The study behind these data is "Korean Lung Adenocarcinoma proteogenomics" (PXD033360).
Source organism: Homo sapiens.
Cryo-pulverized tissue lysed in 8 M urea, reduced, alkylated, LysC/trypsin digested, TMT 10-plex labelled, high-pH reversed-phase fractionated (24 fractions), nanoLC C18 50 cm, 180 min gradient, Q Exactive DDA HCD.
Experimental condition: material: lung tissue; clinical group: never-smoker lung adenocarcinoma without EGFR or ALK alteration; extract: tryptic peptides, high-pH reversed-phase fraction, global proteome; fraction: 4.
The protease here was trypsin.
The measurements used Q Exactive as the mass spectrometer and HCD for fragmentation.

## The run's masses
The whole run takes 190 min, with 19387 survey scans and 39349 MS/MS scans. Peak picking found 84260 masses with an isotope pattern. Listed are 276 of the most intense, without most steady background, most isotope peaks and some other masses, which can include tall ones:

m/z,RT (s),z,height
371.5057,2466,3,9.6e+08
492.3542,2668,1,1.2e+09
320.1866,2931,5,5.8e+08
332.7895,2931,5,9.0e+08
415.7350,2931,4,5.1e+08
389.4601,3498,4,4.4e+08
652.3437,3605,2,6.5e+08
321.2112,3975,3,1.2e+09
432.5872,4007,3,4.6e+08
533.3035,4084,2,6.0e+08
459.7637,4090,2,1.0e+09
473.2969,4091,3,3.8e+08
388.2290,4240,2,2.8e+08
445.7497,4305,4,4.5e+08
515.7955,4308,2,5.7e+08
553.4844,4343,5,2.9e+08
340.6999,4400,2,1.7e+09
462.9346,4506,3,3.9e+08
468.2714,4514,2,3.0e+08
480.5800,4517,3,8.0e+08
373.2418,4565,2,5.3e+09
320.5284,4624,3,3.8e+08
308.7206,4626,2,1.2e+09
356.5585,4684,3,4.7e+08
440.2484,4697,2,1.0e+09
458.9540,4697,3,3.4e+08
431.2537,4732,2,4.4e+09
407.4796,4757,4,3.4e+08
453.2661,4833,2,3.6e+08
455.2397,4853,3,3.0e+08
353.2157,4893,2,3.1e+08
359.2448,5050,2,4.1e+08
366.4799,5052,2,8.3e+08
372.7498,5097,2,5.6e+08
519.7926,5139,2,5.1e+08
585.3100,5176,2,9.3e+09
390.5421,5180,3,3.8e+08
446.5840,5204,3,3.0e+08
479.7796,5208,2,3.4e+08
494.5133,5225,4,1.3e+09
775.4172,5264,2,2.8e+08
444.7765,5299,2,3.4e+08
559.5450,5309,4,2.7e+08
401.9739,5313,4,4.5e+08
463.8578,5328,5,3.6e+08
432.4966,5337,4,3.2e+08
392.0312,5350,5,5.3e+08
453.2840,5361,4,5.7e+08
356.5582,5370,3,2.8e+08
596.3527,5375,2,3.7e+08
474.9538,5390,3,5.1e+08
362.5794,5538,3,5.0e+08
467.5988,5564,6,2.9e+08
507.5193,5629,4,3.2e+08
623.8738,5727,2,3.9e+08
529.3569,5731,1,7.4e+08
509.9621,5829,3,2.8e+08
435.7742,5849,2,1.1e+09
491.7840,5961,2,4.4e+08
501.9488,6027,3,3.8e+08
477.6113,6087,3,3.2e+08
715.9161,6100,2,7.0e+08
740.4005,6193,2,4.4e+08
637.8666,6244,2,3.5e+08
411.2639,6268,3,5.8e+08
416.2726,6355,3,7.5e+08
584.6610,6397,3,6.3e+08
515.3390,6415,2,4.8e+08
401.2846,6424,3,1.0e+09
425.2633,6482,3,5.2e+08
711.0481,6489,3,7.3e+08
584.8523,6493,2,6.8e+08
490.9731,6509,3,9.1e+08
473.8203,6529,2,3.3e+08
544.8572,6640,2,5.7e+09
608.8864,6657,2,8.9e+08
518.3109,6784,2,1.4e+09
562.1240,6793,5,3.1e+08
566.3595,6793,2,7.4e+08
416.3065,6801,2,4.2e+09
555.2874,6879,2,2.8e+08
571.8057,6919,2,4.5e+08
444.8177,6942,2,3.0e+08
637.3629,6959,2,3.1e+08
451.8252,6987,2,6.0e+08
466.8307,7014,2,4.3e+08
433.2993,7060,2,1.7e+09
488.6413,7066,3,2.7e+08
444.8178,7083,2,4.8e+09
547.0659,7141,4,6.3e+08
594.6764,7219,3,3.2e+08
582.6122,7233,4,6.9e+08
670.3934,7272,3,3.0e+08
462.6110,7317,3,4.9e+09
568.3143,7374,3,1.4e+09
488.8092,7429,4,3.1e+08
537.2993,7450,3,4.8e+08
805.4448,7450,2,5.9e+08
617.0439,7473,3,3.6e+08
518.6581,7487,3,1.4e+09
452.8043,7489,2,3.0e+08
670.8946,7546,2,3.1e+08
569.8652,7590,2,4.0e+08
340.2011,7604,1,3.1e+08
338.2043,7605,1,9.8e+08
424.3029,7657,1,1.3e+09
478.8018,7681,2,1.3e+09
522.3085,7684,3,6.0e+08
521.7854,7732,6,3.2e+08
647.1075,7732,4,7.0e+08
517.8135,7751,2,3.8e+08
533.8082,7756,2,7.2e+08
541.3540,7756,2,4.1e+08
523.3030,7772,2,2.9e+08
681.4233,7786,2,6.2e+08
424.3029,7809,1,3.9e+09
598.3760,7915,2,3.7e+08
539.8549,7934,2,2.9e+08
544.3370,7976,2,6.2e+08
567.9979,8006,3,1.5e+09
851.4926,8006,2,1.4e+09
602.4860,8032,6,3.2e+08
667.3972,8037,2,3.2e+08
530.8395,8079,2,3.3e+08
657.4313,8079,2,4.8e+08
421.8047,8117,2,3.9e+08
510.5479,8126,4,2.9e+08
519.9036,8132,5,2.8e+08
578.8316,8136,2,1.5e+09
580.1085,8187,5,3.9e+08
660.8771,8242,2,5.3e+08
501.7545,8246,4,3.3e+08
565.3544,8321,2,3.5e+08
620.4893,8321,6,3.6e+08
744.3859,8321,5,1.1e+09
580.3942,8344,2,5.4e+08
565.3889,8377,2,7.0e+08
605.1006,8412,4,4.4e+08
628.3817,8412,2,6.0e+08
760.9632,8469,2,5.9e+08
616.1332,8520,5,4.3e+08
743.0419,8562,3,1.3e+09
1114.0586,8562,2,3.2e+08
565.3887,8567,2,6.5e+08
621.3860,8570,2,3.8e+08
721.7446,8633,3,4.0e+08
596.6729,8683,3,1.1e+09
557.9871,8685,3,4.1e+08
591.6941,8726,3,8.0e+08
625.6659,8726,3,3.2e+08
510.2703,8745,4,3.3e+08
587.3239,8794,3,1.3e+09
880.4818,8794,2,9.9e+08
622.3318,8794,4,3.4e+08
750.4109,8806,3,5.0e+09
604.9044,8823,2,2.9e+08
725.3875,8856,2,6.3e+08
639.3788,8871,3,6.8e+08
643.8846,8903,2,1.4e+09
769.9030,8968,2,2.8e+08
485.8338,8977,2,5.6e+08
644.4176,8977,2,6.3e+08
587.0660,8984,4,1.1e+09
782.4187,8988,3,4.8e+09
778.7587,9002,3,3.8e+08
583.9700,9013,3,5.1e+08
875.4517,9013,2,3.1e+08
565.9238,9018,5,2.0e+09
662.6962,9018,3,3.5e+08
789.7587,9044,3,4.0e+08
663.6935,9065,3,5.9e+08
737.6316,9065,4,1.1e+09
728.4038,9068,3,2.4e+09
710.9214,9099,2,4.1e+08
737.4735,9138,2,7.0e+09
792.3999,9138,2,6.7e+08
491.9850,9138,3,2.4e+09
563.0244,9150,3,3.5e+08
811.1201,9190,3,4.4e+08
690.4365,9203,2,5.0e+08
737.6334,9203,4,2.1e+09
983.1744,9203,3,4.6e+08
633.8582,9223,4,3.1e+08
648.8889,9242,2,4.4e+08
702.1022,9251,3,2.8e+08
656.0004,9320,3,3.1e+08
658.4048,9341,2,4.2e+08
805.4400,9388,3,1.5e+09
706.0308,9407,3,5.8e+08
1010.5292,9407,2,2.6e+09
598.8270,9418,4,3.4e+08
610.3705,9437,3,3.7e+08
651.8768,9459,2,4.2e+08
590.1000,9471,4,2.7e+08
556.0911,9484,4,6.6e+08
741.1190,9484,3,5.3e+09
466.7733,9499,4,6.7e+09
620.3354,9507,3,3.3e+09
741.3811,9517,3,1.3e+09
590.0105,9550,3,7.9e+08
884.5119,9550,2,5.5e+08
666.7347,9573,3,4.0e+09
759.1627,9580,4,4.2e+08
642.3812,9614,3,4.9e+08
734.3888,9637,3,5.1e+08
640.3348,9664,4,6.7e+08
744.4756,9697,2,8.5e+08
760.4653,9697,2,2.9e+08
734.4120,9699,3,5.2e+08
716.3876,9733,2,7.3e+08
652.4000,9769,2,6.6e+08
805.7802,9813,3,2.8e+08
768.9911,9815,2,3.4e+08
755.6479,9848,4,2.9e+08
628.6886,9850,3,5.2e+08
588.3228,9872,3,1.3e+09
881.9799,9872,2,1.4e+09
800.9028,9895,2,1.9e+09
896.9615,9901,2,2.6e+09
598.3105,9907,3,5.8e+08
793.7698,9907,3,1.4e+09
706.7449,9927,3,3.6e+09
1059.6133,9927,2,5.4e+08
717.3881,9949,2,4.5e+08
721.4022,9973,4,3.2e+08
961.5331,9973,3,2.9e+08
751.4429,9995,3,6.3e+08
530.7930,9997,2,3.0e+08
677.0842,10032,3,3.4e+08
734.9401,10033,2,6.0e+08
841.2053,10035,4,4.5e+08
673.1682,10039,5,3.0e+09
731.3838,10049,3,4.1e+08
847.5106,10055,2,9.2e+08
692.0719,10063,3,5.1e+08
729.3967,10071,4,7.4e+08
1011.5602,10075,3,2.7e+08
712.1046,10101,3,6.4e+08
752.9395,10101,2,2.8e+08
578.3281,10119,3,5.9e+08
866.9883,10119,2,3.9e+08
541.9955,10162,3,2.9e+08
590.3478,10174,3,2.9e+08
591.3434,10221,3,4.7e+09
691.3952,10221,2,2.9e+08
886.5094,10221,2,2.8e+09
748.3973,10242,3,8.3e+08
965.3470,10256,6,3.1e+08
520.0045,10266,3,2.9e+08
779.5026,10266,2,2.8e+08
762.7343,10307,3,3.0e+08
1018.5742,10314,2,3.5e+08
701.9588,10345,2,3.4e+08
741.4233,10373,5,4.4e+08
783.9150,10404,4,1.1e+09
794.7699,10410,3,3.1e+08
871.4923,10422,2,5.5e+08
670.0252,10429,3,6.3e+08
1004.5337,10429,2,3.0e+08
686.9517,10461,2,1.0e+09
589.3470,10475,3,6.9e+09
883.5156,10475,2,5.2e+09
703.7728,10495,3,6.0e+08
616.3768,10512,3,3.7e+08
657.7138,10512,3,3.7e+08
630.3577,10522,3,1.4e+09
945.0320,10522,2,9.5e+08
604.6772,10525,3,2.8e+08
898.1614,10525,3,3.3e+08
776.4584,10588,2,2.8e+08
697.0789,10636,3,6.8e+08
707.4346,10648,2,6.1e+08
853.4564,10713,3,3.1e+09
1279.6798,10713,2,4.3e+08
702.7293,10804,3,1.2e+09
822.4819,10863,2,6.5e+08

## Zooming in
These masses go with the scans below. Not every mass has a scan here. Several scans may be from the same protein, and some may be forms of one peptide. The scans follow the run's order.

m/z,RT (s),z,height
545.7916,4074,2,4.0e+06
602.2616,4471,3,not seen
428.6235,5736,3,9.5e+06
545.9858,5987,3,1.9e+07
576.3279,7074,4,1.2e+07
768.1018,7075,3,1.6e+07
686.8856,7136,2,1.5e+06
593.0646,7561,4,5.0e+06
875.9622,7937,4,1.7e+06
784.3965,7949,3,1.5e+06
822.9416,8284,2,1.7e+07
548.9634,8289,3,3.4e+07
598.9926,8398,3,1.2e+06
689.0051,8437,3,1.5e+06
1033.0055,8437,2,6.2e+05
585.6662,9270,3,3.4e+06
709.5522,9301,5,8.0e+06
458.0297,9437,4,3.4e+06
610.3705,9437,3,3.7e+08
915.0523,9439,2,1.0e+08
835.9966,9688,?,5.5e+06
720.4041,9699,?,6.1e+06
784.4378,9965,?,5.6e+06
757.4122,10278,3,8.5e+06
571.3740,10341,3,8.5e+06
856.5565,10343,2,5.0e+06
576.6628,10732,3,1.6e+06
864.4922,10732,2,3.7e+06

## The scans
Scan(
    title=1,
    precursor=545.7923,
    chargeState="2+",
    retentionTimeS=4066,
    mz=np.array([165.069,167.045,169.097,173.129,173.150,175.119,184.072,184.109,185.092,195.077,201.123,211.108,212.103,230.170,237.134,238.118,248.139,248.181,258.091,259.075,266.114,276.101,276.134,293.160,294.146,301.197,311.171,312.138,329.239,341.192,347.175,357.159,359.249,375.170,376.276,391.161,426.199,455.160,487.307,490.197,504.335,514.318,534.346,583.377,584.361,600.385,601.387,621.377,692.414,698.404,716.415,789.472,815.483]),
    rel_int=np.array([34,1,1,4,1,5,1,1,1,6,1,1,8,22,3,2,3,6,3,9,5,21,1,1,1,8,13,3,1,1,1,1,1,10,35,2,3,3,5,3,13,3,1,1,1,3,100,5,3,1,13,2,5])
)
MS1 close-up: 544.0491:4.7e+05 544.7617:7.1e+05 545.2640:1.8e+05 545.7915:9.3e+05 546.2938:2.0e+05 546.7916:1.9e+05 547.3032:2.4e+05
Labelled peaks:
ion	m/z
b2-CH4SO	212.103
intact tag	230.170
b2-H2O	258.091
b2-NH3	259.075
b2	276.101
b3-CH4SO	311.171
a3	347.175
b3-H2O	357.159
y1-NH3	359.249
b3	375.170
y1	376.276
b4-CH4SO	426.199
y2-NH3	487.307
b4	490.197
y2	504.335
y3-H2O	583.377
y3-NH3	584.361
y3	601.387
y4-H2O	698.404
y4	716.415
y5	815.483
Best hit: M[+15.9949]QVDPQK[+229.1629]
Confidence: 0.99
Not ruled out: none in contention

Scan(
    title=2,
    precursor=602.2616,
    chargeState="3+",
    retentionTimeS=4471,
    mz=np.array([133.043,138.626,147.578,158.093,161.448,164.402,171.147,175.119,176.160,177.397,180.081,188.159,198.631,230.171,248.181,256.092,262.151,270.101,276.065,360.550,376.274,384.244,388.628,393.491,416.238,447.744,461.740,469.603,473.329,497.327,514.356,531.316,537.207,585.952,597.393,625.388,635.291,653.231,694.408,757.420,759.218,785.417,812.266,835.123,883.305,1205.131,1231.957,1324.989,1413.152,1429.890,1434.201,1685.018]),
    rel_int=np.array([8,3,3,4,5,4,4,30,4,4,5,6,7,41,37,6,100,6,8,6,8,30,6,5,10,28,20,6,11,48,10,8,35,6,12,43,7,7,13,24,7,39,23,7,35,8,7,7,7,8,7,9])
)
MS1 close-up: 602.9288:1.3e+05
Labelled peaks:
ion	m/z
Imm-C(cam)	133.043
y1-NH3	158.093
y1	175.119
intact tag	230.171
y2	262.151
int(C[+57.0215]D)	276.065
b2	384.244
b6^2	461.740
b3	497.327
y4	537.207
a4	597.393
b4	625.388
a5	757.420
b5	785.417
y6	812.266
y7	883.305
Best hit: [+229.1629]-PGLQC[+57.0215]HAC[+57.0215]DC[+57.0215]DSR
Confidence: 0.99
Not ruled out: none in contention

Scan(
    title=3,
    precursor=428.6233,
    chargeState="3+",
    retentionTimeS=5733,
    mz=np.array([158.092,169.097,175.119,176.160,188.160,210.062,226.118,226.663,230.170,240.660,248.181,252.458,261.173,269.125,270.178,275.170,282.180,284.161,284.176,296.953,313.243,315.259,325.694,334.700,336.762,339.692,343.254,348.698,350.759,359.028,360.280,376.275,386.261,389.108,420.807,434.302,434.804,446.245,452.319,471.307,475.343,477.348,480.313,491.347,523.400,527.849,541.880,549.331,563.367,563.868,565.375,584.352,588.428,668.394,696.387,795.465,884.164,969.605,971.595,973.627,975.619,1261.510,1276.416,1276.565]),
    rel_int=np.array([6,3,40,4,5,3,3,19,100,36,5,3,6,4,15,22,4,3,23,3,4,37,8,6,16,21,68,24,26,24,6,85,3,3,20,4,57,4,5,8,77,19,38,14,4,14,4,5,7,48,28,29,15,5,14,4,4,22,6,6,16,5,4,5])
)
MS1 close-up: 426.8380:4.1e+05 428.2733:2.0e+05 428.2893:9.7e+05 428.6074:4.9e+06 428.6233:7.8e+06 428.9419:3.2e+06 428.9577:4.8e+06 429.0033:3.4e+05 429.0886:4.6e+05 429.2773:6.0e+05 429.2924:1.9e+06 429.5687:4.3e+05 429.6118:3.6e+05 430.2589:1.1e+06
Labelled peaks:
ion	m/z
y1-NH3	158.092
y1	175.119
intact tag	230.170
int(PAL)	282.180
a1	315.259
b1	343.254
b2^2	350.759
b4^2	434.804
y6^2	471.307
b5^2	491.347
y5	584.352
Best hit: [+229.1629]-IK[+229.1629]PALQR
Confidence: 0.45
Not ruled out: [+229.1629]-LK[+229.1629]PALQR (0.25)
I/L variants: identical fragment masses.

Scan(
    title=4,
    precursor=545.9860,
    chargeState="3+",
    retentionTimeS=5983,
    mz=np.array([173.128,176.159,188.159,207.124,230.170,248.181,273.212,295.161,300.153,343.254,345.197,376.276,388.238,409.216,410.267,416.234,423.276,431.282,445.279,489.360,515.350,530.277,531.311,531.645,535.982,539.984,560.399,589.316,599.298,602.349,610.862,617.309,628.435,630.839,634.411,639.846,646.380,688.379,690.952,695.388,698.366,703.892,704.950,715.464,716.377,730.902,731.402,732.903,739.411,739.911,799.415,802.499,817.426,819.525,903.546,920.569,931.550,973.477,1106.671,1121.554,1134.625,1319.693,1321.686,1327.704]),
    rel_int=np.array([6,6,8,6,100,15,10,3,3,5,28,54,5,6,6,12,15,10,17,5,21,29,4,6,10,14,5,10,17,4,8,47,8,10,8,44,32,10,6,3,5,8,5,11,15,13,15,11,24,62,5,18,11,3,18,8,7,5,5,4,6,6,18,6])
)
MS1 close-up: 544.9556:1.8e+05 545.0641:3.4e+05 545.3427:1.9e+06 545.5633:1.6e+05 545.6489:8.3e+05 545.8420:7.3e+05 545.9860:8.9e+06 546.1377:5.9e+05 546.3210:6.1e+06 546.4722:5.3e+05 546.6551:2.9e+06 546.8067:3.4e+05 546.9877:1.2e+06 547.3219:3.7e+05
Labelled peaks:
ion	m/z
intact tag	230.170
b1	345.197
y1	376.276
a2	388.238
y5^2	410.267
b2	416.234
y2-NH3	515.350
b3	530.277
precursor-H2O^3	539.984
a4	589.316
b4-H2O	599.298
y9-NH3^2	602.349
y9^2	610.862
b4	617.309
y3-NH3	628.435
b10^2	630.839
y10^2	646.380
a5	688.379
b5-H2O	698.366
y4-NH3	715.464
b5	716.377
b6-H2O	799.415
y5-NH3	802.499
b6	817.426
y5	819.525
y6-NH3	903.546
y6	920.569
b8-H2O	973.477
y8	1106.671
Best hit: [+229.1629]-DANSVTSSLRK[+229.1629]
Confidence: 0.99
Not ruled out: none in contention

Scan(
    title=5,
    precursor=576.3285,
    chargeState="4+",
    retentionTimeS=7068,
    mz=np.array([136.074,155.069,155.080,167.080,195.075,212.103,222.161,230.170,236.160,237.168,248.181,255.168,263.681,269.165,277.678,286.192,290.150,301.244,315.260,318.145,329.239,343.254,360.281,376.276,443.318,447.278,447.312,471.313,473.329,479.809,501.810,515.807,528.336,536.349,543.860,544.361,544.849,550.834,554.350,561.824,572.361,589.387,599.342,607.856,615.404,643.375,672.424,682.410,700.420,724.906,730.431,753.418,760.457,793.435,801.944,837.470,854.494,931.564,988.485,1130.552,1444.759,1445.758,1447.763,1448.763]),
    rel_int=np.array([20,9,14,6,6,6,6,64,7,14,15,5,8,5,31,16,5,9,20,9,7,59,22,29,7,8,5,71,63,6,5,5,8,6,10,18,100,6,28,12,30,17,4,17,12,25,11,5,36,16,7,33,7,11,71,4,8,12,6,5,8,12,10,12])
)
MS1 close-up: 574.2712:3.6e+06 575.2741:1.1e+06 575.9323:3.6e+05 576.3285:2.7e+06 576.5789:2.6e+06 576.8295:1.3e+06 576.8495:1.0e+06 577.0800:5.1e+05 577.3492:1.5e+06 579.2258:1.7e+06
Labelled peaks:
ion	m/z
Imm-Y	136.074
int(PG)	155.080
intact tag	230.170
y2^2	237.168
a1	315.260
int(PGY)	318.145
b1	343.254
y1	376.276
a2	443.318
b2	471.313
y2	473.329
y3	544.361
y8^2	550.834
b3-H2O	554.350
b3	572.361
y9-NH3^2	599.342
y9^2	607.856
y4	615.404
y10^2	643.375
a4	672.424
b4-H2O	682.410
b4	700.420
y11^2	724.906
y5	730.431
y12^2	753.418
y13-NH3^2	793.435
y13^2	801.944
b6-NH3	837.470
b6	854.494
Best hit: [+229.1629]-IQTQPGYANTLRDAAPK[+229.1629]
Confidence: 0.99
Not ruled out: none in contention

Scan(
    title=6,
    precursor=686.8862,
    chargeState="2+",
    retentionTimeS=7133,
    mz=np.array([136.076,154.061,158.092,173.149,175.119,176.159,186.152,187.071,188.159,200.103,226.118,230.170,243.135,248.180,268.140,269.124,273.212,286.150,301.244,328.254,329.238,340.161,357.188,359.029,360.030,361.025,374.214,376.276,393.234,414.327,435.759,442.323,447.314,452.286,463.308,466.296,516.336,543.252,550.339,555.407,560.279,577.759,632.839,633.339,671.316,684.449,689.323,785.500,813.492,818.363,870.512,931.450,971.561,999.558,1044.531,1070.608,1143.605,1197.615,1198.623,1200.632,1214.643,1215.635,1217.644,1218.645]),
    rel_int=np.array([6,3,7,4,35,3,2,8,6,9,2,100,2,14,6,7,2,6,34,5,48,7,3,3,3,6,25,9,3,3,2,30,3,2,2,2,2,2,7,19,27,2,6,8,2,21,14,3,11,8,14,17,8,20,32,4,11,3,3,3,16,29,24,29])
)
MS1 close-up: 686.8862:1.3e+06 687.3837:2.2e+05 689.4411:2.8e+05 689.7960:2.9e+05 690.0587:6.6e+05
Labelled peaks:
ion	m/z
y1-NH3	158.092
y1	175.119
int(EG)	187.071
int(AQ)	200.103
intact tag	230.170
int(LE)	243.135
y2-NH3	286.150
a1	301.244
b1	329.238
y3-NH3	357.188
y3	374.214
a2	414.327
b2	442.323
y5-NH3	543.252
b3	555.407
y5	560.279
y6-H2O	671.316
b4	684.449
y6	689.323
a5	785.500
b5	813.492
y7	818.363
b6	870.512
y8	931.450
a7	971.561
b7	999.558
y9	1044.531
Best hit: [+229.1629]-VLLEEGEAQR
Confidence: 0.99
Not ruled out: none in contention

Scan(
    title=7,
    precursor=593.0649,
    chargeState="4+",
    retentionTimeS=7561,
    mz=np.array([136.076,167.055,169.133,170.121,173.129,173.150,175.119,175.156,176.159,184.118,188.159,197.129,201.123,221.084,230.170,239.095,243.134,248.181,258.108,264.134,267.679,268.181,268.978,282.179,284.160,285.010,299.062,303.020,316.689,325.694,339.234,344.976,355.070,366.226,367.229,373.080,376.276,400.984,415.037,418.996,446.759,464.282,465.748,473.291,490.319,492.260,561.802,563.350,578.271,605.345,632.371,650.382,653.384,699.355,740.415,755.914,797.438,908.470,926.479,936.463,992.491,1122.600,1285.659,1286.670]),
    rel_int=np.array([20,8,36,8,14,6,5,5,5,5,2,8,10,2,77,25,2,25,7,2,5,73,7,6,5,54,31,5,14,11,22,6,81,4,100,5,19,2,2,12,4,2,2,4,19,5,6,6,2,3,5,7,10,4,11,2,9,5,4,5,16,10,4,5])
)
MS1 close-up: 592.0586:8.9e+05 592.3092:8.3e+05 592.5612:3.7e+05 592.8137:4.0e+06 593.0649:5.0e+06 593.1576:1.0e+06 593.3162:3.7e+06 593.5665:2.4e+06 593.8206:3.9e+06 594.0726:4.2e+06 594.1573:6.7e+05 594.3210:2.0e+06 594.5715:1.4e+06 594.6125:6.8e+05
Labelled peaks:
ion	m/z
Imm-Y	136.076
b1^2	184.118
intact tag	230.170
b3^2	282.179
int(PVS)	284.160
b4-H2O^2	316.689
b4^2	325.694
a1	339.234
b1	367.229
y1	376.276
b6^2	446.759
b2	464.282
y2-NH3	473.291
y2	490.319
b3	563.350
b4-H2O	632.371
b4	650.382
y3	653.384
y4	740.415
y5	797.438
y6-H2O	908.470
y6	926.479
y8-CH4SO	1122.600
y9-CH4SO	1285.659
y9-CH4SO M+1	1286.670
Best hit: [+229.1629]-HPVSLEQYLM[+15.9949]EGSYNK[+229.1629]
Confidence: 0.90
Not ruled out: none in contention

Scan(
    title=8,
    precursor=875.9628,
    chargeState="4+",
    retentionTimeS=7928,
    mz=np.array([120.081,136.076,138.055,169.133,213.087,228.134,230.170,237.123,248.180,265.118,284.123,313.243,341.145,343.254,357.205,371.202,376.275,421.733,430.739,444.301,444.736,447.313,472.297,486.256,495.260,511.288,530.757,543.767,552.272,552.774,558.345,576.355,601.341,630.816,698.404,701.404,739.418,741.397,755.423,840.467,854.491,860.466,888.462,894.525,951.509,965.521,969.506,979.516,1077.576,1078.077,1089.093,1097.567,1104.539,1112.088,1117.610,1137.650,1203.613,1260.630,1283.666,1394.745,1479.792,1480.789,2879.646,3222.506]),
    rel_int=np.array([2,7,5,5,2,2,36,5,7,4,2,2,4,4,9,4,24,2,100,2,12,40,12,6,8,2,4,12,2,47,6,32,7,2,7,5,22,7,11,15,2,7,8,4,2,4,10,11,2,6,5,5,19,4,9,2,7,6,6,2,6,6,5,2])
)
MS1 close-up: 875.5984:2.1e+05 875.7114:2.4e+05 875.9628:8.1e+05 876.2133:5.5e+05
Labelled peaks:
ion	m/z
Imm-F	120.081
Imm-Y	136.076
intact tag	230.170
int(GPE)	284.123
int(PEN)	341.145
b1	343.254
y1	376.275
a2	444.301
y2	447.313
b2	472.297
int(PVSVQ)	511.288
y3-H2O	558.345
y3	576.355
b3	601.341
int(PENK[+229.1629])	698.404
y4	739.418
b5-CH4SO	741.397
y5	840.467
b6-CH4SO	888.462
int(PENK[+229.1629]PV)	894.525
y6	969.506
y15^2	1089.093
y7	1097.567
b8-CH4SO	1104.539
y16^2	1117.610
b9-CH4SO	1203.613
b10-CH4SO	1260.630
y9	1283.666
y11	1479.792
y11 M+1	1480.789
Best hit: [+229.1629]-LEEM[+15.9949]GFTDVGPENK[+229.1629]PVSVQETYEAK[+229.1629]
Confidence: 0.90
Not ruled out: none in contention

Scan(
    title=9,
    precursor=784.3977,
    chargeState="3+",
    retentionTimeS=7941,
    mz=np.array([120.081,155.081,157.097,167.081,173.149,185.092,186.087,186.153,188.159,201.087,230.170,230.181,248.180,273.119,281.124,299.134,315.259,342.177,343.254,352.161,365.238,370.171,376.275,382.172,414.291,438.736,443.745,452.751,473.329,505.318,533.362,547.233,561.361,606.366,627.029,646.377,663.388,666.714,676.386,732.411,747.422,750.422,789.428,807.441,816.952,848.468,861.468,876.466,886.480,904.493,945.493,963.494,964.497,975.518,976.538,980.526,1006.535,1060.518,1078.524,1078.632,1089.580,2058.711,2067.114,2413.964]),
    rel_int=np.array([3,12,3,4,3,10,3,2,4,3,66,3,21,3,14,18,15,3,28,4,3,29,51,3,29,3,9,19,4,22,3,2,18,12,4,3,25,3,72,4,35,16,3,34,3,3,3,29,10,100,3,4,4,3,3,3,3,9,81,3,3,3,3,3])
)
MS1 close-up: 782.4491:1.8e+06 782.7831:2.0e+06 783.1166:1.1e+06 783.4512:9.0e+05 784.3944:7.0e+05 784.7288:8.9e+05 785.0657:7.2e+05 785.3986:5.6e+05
Labelled peaks:
ion	m/z
Imm-F	120.081
int(PG)	155.081
int(PS-CO)	157.097
int(PS-H2O)	167.081
int(PS)	185.092
int(NA)	186.087
int(AE)	201.087
intact tag	230.170
int(SNA)	273.119
int(PSN-H2O)	281.124
int(PSN)	299.134
a1	315.259
b1	343.254
int(PSNA)	370.171
y1	376.275
b2	414.291
y7-H2O^2	443.745
y7^2	452.751
y2	505.318
a3	533.362
b3	561.361
y3	606.366
y4	663.388
b4	676.386
y5-H2O	732.411
b5	747.422
y5	750.422
y6-H2O	789.428
y6	807.441
a6	848.468
b6	876.466
y7-H2O	886.480
y7	904.493
b7-H2O	945.493
b7	963.494
b7 M+1	964.497
b8-H2O	1060.518
b8	1078.524
y9	1089.580
Best hit: [+229.1629]-IAFDAESDPSNAPGSGTEK[+229.1629]
Confidence: 0.99
Not ruled out: none in contention

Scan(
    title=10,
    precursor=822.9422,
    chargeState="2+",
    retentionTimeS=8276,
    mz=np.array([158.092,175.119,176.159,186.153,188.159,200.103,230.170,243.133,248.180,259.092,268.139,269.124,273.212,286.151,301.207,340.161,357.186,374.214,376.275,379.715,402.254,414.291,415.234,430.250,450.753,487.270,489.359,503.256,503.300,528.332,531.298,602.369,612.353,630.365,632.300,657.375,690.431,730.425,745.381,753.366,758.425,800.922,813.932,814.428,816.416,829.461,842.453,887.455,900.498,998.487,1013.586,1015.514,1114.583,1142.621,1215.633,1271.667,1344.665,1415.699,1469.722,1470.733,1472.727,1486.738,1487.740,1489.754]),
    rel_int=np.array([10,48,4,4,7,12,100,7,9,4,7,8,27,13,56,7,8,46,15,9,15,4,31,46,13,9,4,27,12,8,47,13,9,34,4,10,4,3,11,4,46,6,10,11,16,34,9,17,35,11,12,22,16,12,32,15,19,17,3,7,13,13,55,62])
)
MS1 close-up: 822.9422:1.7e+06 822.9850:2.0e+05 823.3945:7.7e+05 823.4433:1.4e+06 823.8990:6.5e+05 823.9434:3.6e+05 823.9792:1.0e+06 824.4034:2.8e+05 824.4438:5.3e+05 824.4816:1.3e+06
Labelled peaks:
ion	m/z
y1-NH3	158.092
y1	175.119
int(QA)	200.103
intact tag	230.170
int(LE)	243.133
int(EE)	259.092
a1	273.212
y2-NH3	286.151
b1	301.207
y3-NH3	357.186
y3	374.214
a2	402.254
b2	430.250
y4	503.256
a3	503.300
b3	531.298
a4	602.369
b4-H2O	612.353
b4	630.365
y5	632.300
a5	730.425
y6	745.381
b5	758.425
precursor-H2O^2	813.932
precursor-NH3^2	814.428
y7	816.416
b6	829.461
y8	887.455
b7	900.498
y9-NH3	998.487
b8	1013.586
y9	1015.514
y10	1114.583
b9	1142.621
y11	1215.633
b10	1271.667
y12	1344.665
Best hit: [+229.1629]-AETVQAALEEAQR
Confidence: 0.99
Not ruled out: none in contention

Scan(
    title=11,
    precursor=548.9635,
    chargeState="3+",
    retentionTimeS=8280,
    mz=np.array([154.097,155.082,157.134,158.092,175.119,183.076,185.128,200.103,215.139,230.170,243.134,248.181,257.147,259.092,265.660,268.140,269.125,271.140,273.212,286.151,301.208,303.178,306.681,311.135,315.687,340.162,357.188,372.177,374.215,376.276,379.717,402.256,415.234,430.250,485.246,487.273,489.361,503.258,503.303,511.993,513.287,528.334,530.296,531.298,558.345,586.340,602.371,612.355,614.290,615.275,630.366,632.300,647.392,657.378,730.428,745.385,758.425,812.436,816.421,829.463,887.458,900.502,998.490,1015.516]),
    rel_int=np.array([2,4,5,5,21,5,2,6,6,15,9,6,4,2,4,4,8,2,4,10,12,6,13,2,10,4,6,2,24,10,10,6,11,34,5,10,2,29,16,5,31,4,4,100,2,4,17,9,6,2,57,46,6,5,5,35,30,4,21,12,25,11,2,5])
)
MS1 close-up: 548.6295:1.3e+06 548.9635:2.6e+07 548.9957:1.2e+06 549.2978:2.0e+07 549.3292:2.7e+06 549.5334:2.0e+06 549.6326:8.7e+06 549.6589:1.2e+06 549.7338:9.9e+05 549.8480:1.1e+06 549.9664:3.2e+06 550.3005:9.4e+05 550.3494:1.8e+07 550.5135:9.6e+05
Same neutral mass as scan 10, at another charge and at about the same time. The peaks in common include that scan's y1, y3, y4, y5, y6, y7, y8 and y9.
Labelled peaks:
ion	m/z
int(AL-CO)	157.134
y1-NH3	158.092
y1	175.119
int(AL)	185.128
int(QA)	200.103
int(LE-CO)	215.139
intact tag	230.170
int(LE)	243.134
int(EE)	259.092
int(QAA)	271.140
a1	273.212
y2-NH3	286.151
b1	301.208
y2	303.178
y3-NH3	357.188
int(LEE)	372.177
y3	374.215
a2	402.256
b2	430.250
y4-H2O	485.246
y4	503.258
a3	503.303
b3-H2O	513.287
b3	531.298
a4	602.371
b4-H2O	612.355
y5-H2O	614.290
y5-NH3	615.275
b4	630.366
y5	632.300
a5	730.428
y6	745.385
b5	758.425
b6-NH3	812.436
y7	816.421
b6	829.463
y8	887.458
b7	900.502
y9-NH3	998.490
y9	1015.516
Best hit: [+229.1629]-AETVQAALEEAQR
Confidence: 0.99
Not ruled out: none in contention

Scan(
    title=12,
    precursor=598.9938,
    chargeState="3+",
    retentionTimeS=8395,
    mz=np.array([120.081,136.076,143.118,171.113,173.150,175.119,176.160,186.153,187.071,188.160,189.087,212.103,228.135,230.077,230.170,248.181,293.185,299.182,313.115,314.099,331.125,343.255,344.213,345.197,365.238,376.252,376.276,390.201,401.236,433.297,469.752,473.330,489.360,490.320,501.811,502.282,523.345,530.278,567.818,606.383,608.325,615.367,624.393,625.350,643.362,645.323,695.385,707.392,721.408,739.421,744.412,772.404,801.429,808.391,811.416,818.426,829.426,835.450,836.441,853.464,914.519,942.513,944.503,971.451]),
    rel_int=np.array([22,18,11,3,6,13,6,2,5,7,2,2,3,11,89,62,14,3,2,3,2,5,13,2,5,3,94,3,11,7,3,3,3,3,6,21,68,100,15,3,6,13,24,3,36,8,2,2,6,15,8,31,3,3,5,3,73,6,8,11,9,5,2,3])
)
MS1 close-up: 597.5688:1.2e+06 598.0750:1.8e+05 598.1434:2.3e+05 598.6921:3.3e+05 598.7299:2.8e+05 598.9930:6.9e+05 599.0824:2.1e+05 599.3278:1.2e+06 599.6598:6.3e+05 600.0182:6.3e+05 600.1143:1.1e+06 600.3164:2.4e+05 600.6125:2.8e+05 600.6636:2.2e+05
Labelled peaks:
ion	m/z
Imm-F	120.081
int(GL-CO)	143.118
int(GL)	171.113
int(GE)	187.071
int(LN)	228.135
int(ND)	230.077
intact tag	230.170
int(NDT-H2O)	313.115
int(NDT)	331.125
b1	344.213
y1	376.276
b2	401.236
a3	502.282
y2	523.345
b3	530.278
y3-H2O	606.383
a4	615.367
y3	624.393
b4-H2O	625.350
b4	643.362
y4-H2O	721.408
y4	739.421
a5	744.412
b5	772.404
a6	801.429
b6-H2O	811.416
b6	829.426
y5-H2O	835.450
y5-NH3	836.441
y5	853.464
a7	914.519
b7	942.513
Best hit: [+229.1629]-NGEIEGLNDTFK[+229.1629]
Confidence: 0.99
Not ruled out: none in contention

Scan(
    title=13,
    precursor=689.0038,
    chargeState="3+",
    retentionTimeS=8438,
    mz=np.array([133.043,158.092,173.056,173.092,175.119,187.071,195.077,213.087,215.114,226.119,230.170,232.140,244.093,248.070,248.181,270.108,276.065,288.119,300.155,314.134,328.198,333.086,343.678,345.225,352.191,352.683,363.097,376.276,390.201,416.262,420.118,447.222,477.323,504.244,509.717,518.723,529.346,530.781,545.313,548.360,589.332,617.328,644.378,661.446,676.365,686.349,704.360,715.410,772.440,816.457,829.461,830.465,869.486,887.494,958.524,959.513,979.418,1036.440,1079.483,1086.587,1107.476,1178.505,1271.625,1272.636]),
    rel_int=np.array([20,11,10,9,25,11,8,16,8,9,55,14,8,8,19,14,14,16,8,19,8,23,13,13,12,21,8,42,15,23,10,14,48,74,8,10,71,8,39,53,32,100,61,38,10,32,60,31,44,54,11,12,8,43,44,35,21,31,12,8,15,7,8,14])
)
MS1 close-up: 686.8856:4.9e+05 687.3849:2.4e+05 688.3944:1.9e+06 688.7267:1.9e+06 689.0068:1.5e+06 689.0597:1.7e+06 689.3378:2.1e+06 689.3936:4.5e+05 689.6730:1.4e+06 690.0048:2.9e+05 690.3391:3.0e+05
Labelled peaks:
ion	m/z
Imm-C(cam)	133.043
y1-NH3	158.092
int(N[+0.9840]G)	173.056
int(AT)	173.092
y1	175.119
int(AD)	187.071
y2-NH3	215.114
intact tag	230.170
y2	232.140
int(N[+0.9840]GA)	244.093
int(SC[+57.0215])	248.070
int(TAD-H2O)	270.108
int(C[+57.0215]N[+0.9840])	276.065
int(TAD)	288.119
int(ADL)	300.155
y3-NH3	328.198
int(C[+57.0215]N[+0.9840]G)	333.086
y3	345.225
int(SC[+57.0215]N[+0.9840])	363.097
b1	390.201
y4	416.262
int(SC[+57.0215]N[+0.9840]G)	420.118
b2	447.222
b3	504.244
y5	529.346
a4	589.332
b4	617.328
y6	644.378
a5	676.365
b5-H2O	686.349
b5	704.360
y7	715.410
y8	816.457
y9-H2O	869.486
y9	887.494
y10	958.524
b7	979.418
b8	1036.440
a9	1079.483
y12	1086.587
b9	1107.476
b10	1178.505
Best hit: [+229.1629]-C[+57.0215]GGLSC[+57.0215]N[+0.9840]GAAATADLALGR
Confidence: 0.99
Not ruled out: none in contention

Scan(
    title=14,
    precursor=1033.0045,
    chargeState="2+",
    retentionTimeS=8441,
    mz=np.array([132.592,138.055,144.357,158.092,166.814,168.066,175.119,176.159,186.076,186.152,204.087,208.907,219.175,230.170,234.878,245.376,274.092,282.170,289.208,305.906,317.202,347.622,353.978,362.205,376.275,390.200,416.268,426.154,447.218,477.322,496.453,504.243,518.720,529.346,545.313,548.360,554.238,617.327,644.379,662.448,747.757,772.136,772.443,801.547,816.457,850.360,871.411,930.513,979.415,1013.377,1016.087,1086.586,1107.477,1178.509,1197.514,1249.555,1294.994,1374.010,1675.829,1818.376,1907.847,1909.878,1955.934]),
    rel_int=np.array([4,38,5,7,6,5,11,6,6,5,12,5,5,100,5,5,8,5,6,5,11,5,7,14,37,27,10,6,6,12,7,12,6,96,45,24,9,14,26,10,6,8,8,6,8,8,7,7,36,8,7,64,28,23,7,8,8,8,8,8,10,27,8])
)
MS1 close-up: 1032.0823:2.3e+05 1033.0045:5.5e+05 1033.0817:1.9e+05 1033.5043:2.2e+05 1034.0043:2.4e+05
The same neutral mass as scan 13, at another charge and at about the same time. The peaks in common include that scan's b9, b10, y1, y4, y5, y6, y8 and y12.
Labelled peaks:
ion	m/z
y1-NH3	158.092
y1	175.119
intact tag	230.170
a1	362.205
b1	390.200
y4	416.268
b2	447.218
b3	504.243
y5	529.346
b4	617.327
y6	644.379
y8	816.457
b7	979.415
y12	1086.586
b9	1107.477
b10	1178.509
b11	1249.555
y18	1675.829
Best hit: [+229.1629]-C[+57.0215]GGLSC[+57.0215]N[+0.9840]GAAATADLALGR
Confidence: 0.99
Not ruled out: none in contention

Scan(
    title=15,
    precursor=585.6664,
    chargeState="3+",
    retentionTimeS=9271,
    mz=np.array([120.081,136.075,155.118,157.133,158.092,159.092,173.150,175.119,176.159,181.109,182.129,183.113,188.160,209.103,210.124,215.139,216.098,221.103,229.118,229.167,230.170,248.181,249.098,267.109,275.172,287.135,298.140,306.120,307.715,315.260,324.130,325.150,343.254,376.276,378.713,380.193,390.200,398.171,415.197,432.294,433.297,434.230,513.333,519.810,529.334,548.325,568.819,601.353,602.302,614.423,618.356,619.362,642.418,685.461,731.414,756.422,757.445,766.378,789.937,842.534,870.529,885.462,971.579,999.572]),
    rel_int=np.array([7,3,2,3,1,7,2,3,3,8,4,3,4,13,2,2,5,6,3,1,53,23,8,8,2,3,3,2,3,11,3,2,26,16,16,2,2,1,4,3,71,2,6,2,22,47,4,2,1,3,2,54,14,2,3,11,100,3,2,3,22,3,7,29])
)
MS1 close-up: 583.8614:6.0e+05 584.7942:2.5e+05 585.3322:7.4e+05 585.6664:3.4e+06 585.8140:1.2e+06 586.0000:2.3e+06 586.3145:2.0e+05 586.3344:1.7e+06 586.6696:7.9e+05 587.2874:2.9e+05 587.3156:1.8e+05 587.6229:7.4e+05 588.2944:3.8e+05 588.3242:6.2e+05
Labelled peaks:
ion	m/z
Imm-W	159.092
int(HA-CO)	181.109
int(HA)	209.103
int(LD)	229.118
intact tag	230.170
int(EH-H2O)	249.098
int(EH)	267.109
a1	315.260
int(HAD)	324.130
b1	343.254
y1	376.276
y5^2	378.713
int(IEH)	380.193
int(WLD)	415.197
y2	433.297
y6-H2O^2	434.230
b2	529.334
y3	548.325
b7^2	568.819
y4-H2O	601.353
a3	614.423
y4	619.362
b3	642.418
y5	756.422
b4	757.445
a5	842.534
b5	870.529
y6	885.462
a6	971.579
b6	999.572
Best hit: [+229.1629]-IWLDIEHADGK[+229.1629]
Confidence: 0.99
Not ruled out: none in contention

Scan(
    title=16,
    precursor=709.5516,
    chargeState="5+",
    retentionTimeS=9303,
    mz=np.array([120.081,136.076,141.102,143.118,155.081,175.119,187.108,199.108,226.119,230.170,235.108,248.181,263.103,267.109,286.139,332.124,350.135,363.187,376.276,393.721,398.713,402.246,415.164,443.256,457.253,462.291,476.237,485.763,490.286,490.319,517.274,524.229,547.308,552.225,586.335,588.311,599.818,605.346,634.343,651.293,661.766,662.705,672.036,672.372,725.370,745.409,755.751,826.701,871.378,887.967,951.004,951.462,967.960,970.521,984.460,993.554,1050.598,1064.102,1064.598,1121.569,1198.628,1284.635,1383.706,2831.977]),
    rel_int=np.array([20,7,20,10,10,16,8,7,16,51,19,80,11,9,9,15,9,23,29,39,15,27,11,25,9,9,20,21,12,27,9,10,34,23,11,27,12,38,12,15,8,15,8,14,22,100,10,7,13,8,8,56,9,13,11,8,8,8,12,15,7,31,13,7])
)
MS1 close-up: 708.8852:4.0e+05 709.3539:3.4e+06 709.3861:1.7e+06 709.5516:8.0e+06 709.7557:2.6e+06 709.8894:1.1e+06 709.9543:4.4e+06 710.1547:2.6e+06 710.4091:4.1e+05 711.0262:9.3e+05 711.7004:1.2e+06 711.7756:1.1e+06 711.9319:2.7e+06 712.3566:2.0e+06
Labelled peaks:
ion	m/z
Imm-F	120.081
Imm-Y	136.076
y1	175.119
intact tag	230.170
int(GLD)	286.139
int(DFS-H2O)	332.124
int(DFS)	350.135
y6^2	363.187
y3	402.246
int(PGME)	415.164
a2	462.291
y8^2	476.237
b2	490.286
y4	517.274
b3	547.308
int(PGMEH)	552.225
y5	588.311
int(PGMEHV)	651.293
y6	725.370
y8	951.462
y17^2	967.960
b8-CH4SO	970.521
y10	1121.569
b10-CH4SO	1198.628
y11	1284.635
y12	1383.706
Best hit: [+229.1629]-PYGPM[+15.9949]SVGLDFSLPGMEHVYGIPEHADNLR
Confidence: 0.80
Not ruled out: none in contention

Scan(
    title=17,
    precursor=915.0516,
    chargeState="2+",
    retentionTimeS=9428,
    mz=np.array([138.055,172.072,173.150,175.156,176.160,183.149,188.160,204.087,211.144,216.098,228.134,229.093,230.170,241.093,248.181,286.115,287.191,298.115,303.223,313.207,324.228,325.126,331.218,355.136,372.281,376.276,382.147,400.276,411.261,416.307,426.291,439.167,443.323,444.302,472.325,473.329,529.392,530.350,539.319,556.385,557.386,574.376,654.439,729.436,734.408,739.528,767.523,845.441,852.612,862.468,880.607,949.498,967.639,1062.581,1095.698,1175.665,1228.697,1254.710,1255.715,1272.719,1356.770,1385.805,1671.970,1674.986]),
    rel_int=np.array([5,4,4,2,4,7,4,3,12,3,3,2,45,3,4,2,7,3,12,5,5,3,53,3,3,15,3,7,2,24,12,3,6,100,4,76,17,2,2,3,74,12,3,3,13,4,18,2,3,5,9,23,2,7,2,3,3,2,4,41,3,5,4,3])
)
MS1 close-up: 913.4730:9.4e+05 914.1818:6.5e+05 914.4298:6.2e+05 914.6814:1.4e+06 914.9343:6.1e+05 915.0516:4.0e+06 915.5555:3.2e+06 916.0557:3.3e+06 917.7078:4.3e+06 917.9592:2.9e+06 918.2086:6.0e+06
Labelled peaks:
ion	m/z
int(IP-CO)	183.149
int(IP)	211.144
int(SQ)	216.098
intact tag	230.170
a1	303.223
int(IIP)	324.228
b1	331.218
y1	376.276
int(PLIS)	411.261
a2	416.307
b2-H2O	426.291
b2	444.302
y2	473.329
a3	529.392
int(PLISQ)	539.319
b3	557.386
y3	574.376
b4	654.439
y4	734.408
a5	739.528
b5	767.523
y5-NH3	845.441
a6	852.612
y5	862.468
b6	880.607
y6	949.498
b7	967.639
y7	1062.581
b8	1095.698
y8	1175.665
y9-H2O	1254.710
y9	1272.719
b10	1356.770
y10	1385.805
Best hit: [+229.1629]-TIIPLISQC[+57.0215]TPK[+229.1629]
Confidence: 0.99
Not ruled out: none in contention

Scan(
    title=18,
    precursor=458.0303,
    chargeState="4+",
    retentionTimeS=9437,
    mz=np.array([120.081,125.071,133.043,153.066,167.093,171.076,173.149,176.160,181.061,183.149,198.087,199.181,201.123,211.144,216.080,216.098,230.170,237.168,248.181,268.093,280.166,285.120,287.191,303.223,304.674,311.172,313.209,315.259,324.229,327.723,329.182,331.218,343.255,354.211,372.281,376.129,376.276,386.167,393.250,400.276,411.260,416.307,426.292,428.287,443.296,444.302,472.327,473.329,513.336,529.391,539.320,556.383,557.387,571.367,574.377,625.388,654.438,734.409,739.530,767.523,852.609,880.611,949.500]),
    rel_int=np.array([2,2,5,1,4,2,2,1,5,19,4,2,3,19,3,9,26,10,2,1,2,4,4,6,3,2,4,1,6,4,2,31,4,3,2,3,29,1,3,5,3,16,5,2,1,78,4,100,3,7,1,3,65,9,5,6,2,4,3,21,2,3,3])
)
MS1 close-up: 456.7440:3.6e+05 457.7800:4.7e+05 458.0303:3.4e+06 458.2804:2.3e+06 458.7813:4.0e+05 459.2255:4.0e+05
The same neutral mass as scan 17, in a different charge state and at about the same time. Recurring here: that scan's b4, b5, b6, y1, y2, y3, y4 and y6.
Labelled peaks:
ion	m/z
Imm-C(cam)	133.043
int(IP-CO)	183.149
int(SQ-H2O)	198.087
int(IS)	201.123
int(IP)	211.144
int(SQ)	216.098
intact tag	230.170
y2^2	237.168
a1	303.223
int(ISQ-H2O)	311.172
int(IIP)	324.229
int(ISQ)	329.182
b1	331.218
int(SQC[+57.0215])	376.129
y1	376.276
int(PLIS)	411.260
a2	416.307
b2-H2O	426.292
b2	444.302
y2	473.329
a3	529.391
int(PLISQ)	539.320
b3	557.387
y3	574.377
b4	654.438
y4	734.409
a5	739.530
b5	767.523
a6	852.609
b6	880.611
y6	949.500
Best hit: [+229.1629]-TIIPLISQC[+57.0215]TPK[+229.1629]
Confidence: 0.99
Not ruled out: none in contention

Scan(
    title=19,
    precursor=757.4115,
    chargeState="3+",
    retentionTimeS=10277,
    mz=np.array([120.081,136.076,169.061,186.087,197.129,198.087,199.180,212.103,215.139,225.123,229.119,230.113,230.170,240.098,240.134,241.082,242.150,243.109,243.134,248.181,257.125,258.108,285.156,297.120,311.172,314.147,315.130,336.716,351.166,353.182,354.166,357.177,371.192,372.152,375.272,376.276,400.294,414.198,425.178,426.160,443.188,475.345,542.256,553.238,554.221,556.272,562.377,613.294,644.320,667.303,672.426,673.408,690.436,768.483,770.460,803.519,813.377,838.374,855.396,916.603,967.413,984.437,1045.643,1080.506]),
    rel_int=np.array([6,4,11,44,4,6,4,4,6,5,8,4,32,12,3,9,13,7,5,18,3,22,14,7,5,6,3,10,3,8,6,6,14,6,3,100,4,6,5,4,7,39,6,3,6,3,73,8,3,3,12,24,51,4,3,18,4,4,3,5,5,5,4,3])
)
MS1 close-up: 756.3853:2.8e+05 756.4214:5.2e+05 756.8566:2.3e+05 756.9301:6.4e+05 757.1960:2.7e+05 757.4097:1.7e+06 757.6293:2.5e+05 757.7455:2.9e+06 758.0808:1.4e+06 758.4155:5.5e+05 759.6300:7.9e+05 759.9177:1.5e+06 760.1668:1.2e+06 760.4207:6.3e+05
Labelled peaks:
ion	m/z
b2-NH3	169.061
b2	186.087
int(EL-CO)	215.139
int(EL-H2O)	225.123
int(VE)	229.119
int(EQ-CO)	230.113
intact tag	230.170
int(EQ-H2O)	240.098
int(LQ)	242.150
int(NQ)	243.109
int(EL)	243.134
int(EQ)	258.108
b3	285.156
int(QAN)	314.147
y4-H2O^2	336.716
int(QEL-H2O)	353.182
int(QVE)	357.177
int(QEL)	371.192
int(NQE)	372.152
y1	376.276
b4	414.198
int(EQAN)	443.188
y2	475.345
b5	542.256
y3	562.377
b6	613.294
y4-H2O	672.426
y4-NH3	673.408
y4	690.436
y5	803.519
b8-NH3	838.374
b8	855.396
y6	916.603
b9-NH3	967.413
b9	984.437
y7	1045.643
b10-NH3	1080.506
Best hit: GQVEQANQELQELIQSVK[+229.1629]
Confidence: 0.99
Not ruled out: none in contention

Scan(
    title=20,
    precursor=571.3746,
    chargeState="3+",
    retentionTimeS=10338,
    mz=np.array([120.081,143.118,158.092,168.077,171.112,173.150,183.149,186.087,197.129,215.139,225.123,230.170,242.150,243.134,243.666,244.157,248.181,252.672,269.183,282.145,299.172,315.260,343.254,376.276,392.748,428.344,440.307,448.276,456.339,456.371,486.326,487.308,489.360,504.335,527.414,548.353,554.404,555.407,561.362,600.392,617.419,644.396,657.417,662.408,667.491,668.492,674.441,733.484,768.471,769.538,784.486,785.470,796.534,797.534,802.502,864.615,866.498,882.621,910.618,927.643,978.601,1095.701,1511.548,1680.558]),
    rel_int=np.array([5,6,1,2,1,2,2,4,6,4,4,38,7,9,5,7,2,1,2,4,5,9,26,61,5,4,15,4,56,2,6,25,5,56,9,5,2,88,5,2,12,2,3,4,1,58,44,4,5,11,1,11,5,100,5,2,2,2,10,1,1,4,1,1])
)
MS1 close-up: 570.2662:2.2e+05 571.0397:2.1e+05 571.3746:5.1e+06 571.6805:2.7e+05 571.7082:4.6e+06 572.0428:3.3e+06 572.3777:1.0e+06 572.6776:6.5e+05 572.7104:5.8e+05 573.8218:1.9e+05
Labelled peaks:
ion	m/z
int(GL-CO)	143.118
int(QG-CO)	158.092
int(GL)	171.112
int(QG)	186.087
int(LE-CO)	215.139
int(LE-H2O)	225.123
intact tag	230.170
int(LQ)	242.150
int(LE)	243.134
y2-NH3^2	244.157
y2^2	252.672
int(LQG)	299.172
a1	315.260
b1	343.254
y1	376.276
a2	428.344
b2	456.339
y2-H2O	486.326
y2-NH3	487.308
y2	504.335
a3	527.414
b3	555.407
y3-NH3	600.392
y3	617.419
y4-NH3	657.417
b4	668.492
y4	674.441
a5	769.538
y5-NH3	785.470
b5	797.534
y5	802.502
a6	882.621
b6	910.618
b8	1095.701
Best hit: [+229.1629]-LLVLELQGLQK[+229.1629]
Confidence: 0.99
Not ruled out: none in contention

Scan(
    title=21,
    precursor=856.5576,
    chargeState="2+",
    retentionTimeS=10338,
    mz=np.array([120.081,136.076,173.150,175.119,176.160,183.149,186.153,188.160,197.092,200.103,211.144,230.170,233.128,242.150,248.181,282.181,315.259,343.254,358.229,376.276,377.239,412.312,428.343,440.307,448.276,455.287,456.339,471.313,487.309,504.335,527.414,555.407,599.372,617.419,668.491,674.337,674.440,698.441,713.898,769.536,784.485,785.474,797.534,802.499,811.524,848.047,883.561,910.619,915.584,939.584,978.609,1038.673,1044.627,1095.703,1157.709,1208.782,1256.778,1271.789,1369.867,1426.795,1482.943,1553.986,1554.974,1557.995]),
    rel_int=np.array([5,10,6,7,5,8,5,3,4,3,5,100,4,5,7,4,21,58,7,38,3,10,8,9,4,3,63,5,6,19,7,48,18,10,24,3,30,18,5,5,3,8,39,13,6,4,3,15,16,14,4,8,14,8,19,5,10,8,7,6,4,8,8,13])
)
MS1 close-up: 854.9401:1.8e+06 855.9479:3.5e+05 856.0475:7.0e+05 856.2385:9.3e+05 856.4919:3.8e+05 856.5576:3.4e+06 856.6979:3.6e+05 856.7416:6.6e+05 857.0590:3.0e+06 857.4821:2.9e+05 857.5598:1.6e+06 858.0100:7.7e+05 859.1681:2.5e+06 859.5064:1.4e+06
The same neutral mass as scan 20, at another charge and at about the same time. Shared peaks include scan 20's b5, b6, b8, y1, y2, y3, y4 and y5.
Labelled peaks:
ion	m/z
intact tag	230.170
int(LQ)	242.150
a1	315.259
b1	343.254
y1	376.276
a2	428.343
int(LVLE)	455.287
b2	456.339
y2-NH3	487.309
y2	504.335
a3	527.414
b3	555.407
y3	617.419
b4	668.491
y4	674.440
a5	769.536
y5-NH3	785.474
b5	797.534
y5	802.499
precursor-NH3^2	848.047
b6	910.619
y6	915.584
b7	1038.673
y7	1044.627
b8	1095.703
y8	1157.709
b9	1208.782
y9	1256.778
y10	1369.867
Best hit: [+229.1629]-LLVLELQGLQK[+229.1629]
Confidence: 0.99
Not ruled out: none in contention

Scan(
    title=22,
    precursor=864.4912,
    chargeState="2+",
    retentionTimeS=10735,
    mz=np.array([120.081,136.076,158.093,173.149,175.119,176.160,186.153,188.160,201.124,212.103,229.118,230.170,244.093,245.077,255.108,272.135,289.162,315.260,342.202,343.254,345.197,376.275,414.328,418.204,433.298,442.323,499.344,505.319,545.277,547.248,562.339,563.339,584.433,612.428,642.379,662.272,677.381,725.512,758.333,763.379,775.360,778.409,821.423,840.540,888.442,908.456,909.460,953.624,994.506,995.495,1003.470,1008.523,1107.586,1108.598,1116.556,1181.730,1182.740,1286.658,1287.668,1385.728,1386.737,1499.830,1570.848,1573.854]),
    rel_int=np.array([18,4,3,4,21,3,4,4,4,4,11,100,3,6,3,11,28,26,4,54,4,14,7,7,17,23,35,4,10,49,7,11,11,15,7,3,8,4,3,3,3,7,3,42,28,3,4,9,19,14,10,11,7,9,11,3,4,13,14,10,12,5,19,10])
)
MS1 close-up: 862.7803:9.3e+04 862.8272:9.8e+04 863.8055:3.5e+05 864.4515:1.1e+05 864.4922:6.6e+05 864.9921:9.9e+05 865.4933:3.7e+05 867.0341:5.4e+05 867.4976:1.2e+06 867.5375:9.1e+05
Labelled peaks:
ion	m/z
y1-NH3	158.093
y1	175.119
int(LD-CO)	201.124
int(LD)	229.118
intact tag	230.170
int(EN)	244.093
int(DE)	245.077
y2-NH3	272.135
y2	289.162
a1	315.260
int(ILD)	342.202
b1	343.254
a2	414.328
y3	418.204
b2	442.323
b3	499.344
y4	547.248
a4	584.433
b4	612.428
y5	662.272
b5	725.512
y6-NH3	758.333
y6	775.360
b6	840.540
y7	888.442
b7	953.624
y8	1003.470
y9	1116.556
b9	1181.730
b9 M+1	1182.740
y11	1286.658
y11 M+1	1287.668
y12	1385.728
y12 M+1	1386.737
Best hit: [+229.1629]-LVGILDILDEENR
Confidence: 0.99
Not ruled out: none in contention

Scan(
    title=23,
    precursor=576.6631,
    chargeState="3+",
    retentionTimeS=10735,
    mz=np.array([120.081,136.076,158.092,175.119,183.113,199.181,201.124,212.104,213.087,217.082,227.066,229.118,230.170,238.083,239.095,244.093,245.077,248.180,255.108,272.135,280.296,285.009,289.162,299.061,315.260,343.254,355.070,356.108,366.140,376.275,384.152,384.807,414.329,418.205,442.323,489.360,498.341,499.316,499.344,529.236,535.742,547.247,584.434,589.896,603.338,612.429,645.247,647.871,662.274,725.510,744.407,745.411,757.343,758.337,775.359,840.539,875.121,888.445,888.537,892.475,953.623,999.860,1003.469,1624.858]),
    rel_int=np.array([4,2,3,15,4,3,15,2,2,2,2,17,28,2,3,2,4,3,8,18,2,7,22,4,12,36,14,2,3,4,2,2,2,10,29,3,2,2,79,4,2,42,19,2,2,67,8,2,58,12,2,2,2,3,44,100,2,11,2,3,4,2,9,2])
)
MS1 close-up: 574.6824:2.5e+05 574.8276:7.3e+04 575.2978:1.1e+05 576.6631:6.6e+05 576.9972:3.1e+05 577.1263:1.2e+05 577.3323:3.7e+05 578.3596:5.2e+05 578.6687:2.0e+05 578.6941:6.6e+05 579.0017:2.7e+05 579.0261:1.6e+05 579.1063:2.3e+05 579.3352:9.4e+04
The same neutral mass as scan 22, in a different charge state and at about the same time. Shared peaks include scan 22's y1, y2, y3, y4, y5, y6, y7 and y8.
Labelled peaks:
ion	m/z
y1-NH3	158.092
y1	175.119
int(LD-CO)	201.124
int(DE-CO)	217.082
int(DE-H2O)	227.066
int(LD)	229.118
intact tag	230.170
int(EN)	244.093
int(DE)	245.077
y2-NH3	272.135
y2	289.162
a1	315.260
b1	343.254
a2	414.329
y3	418.205
b2	442.323
b3	499.344
y4-H2O	529.236
y4	547.247
a4	584.434
b4	612.429
y5-NH3	645.247
y5	662.274
b5	725.510
y6-H2O	757.343
y6-NH3	758.337
y6	775.359
b6	840.539
y7	888.445
b7	953.623
y8	1003.469
Best hit: [+229.1629]-LVGILDILDEENR
Confidence: 0.99
Not ruled out: none in contention

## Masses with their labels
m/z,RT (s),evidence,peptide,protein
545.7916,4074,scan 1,M[+15.9949]QVDPQK[+229.1629],SLC25A3
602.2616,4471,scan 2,[+229.1629]-PGLQC[+57.0215]HAC[+57.0215]DC[+57.0215]DSR,LAMB2
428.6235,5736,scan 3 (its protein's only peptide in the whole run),[+229.1629]-IK[+229.1629]PALQR (only a guess),"DYSF (or a close relative), if the peptide is right (rests on one peptide)"
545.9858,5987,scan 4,[+229.1629]-DANSVTSSLRK[+229.1629],BZW2
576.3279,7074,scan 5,[+229.1629]-IQTQPGYANTLRDAAPK[+229.1629],SLC25A3
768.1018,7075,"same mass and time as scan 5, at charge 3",[+229.1629]-IQTQPGYANTLRDAAPK[+229.1629],SLC25A3
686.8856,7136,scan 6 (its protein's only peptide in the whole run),[+229.1629]-VLLEEGEAQR,UBL4A (rests on one peptide)
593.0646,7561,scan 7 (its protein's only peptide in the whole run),[+229.1629]-HPVSLEQYLM[+15.9949]EGSYNK[+229.1629],PSMD8 (rests on one peptide)
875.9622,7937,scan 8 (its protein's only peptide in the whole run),[+229.1629]-LEEM[+15.9949]GFTDVGPENK[+229.1629]PVSVQETYEAK[+229.1629],SEPTIN10 (rests on one peptide)
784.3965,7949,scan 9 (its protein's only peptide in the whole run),[+229.1629]-IAFDAESDPSNAPGSGTEK[+229.1629],ELMO2 (rests on one peptide)
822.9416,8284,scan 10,[+229.1629]-AETVQAALEEAQR,LAMB2
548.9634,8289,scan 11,[+229.1629]-AETVQAALEEAQR,LAMB2
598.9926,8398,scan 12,[+229.1629]-NGEIEGLNDTFK[+229.1629],ANP32E
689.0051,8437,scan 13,[+229.1629]-C[+57.0215]GGLSC[+57.0215]N[+0.9840]GAAATADLALGR,LAMB2
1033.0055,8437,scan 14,[+229.1629]-C[+57.0215]GGLSC[+57.0215]N[+0.9840]GAAATADLALGR,LAMB2
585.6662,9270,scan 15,[+229.1629]-IWLDIEHADGK[+229.1629],GANAB
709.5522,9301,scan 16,[+229.1629]-PYGPM[+15.9949]SVGLDFSLPGMEHVYGIPEHADNLR (uncertain),"GANAB, if the peptide is right"
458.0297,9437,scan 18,[+229.1629]-TIIPLISQC[+57.0215]TPK[+229.1629],MDH2
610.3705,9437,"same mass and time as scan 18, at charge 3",[+229.1629]-TIIPLISQC[+57.0215]TPK[+229.1629],MDH2
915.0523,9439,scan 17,[+229.1629]-TIIPLISQC[+57.0215]TPK[+229.1629],MDH2
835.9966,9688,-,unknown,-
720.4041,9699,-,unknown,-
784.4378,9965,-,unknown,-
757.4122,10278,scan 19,GQVEQANQELQELIQSVK[+229.1629],LAMB2
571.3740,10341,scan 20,[+229.1629]-LLVLELQGLQK[+229.1629],GANAB
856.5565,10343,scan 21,[+229.1629]-LLVLELQGLQK[+229.1629],GANAB
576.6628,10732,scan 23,[+229.1629]-LVGILDILDEENR,MYO6
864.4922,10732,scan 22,[+229.1629]-LVGILDILDEENR,MYO6

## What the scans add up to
- Scans 1 and 5: 2 peptides of Solute carrier family 25 member 3 (SLC25A3, Q00325). These scans cover residues 93-99 and 190-206 of its 362 residues.
- Scans 2, 10, 11, 13, 14 and 19: 4 peptides of Laminin subunit beta-2 (LAMB2, P55268). These scans cover residues 1136-1148, 1437-1455, 1503-1520 and 1604-1616 of its 1798 residues.
- Scans 15, 20 and 21: 2 peptides of Neutral alpha-glucosidase AB (GANAB, Q14697). These scans cover residues 86-96 and 426-436 of its 944 residues. Scan 16 may belong here too.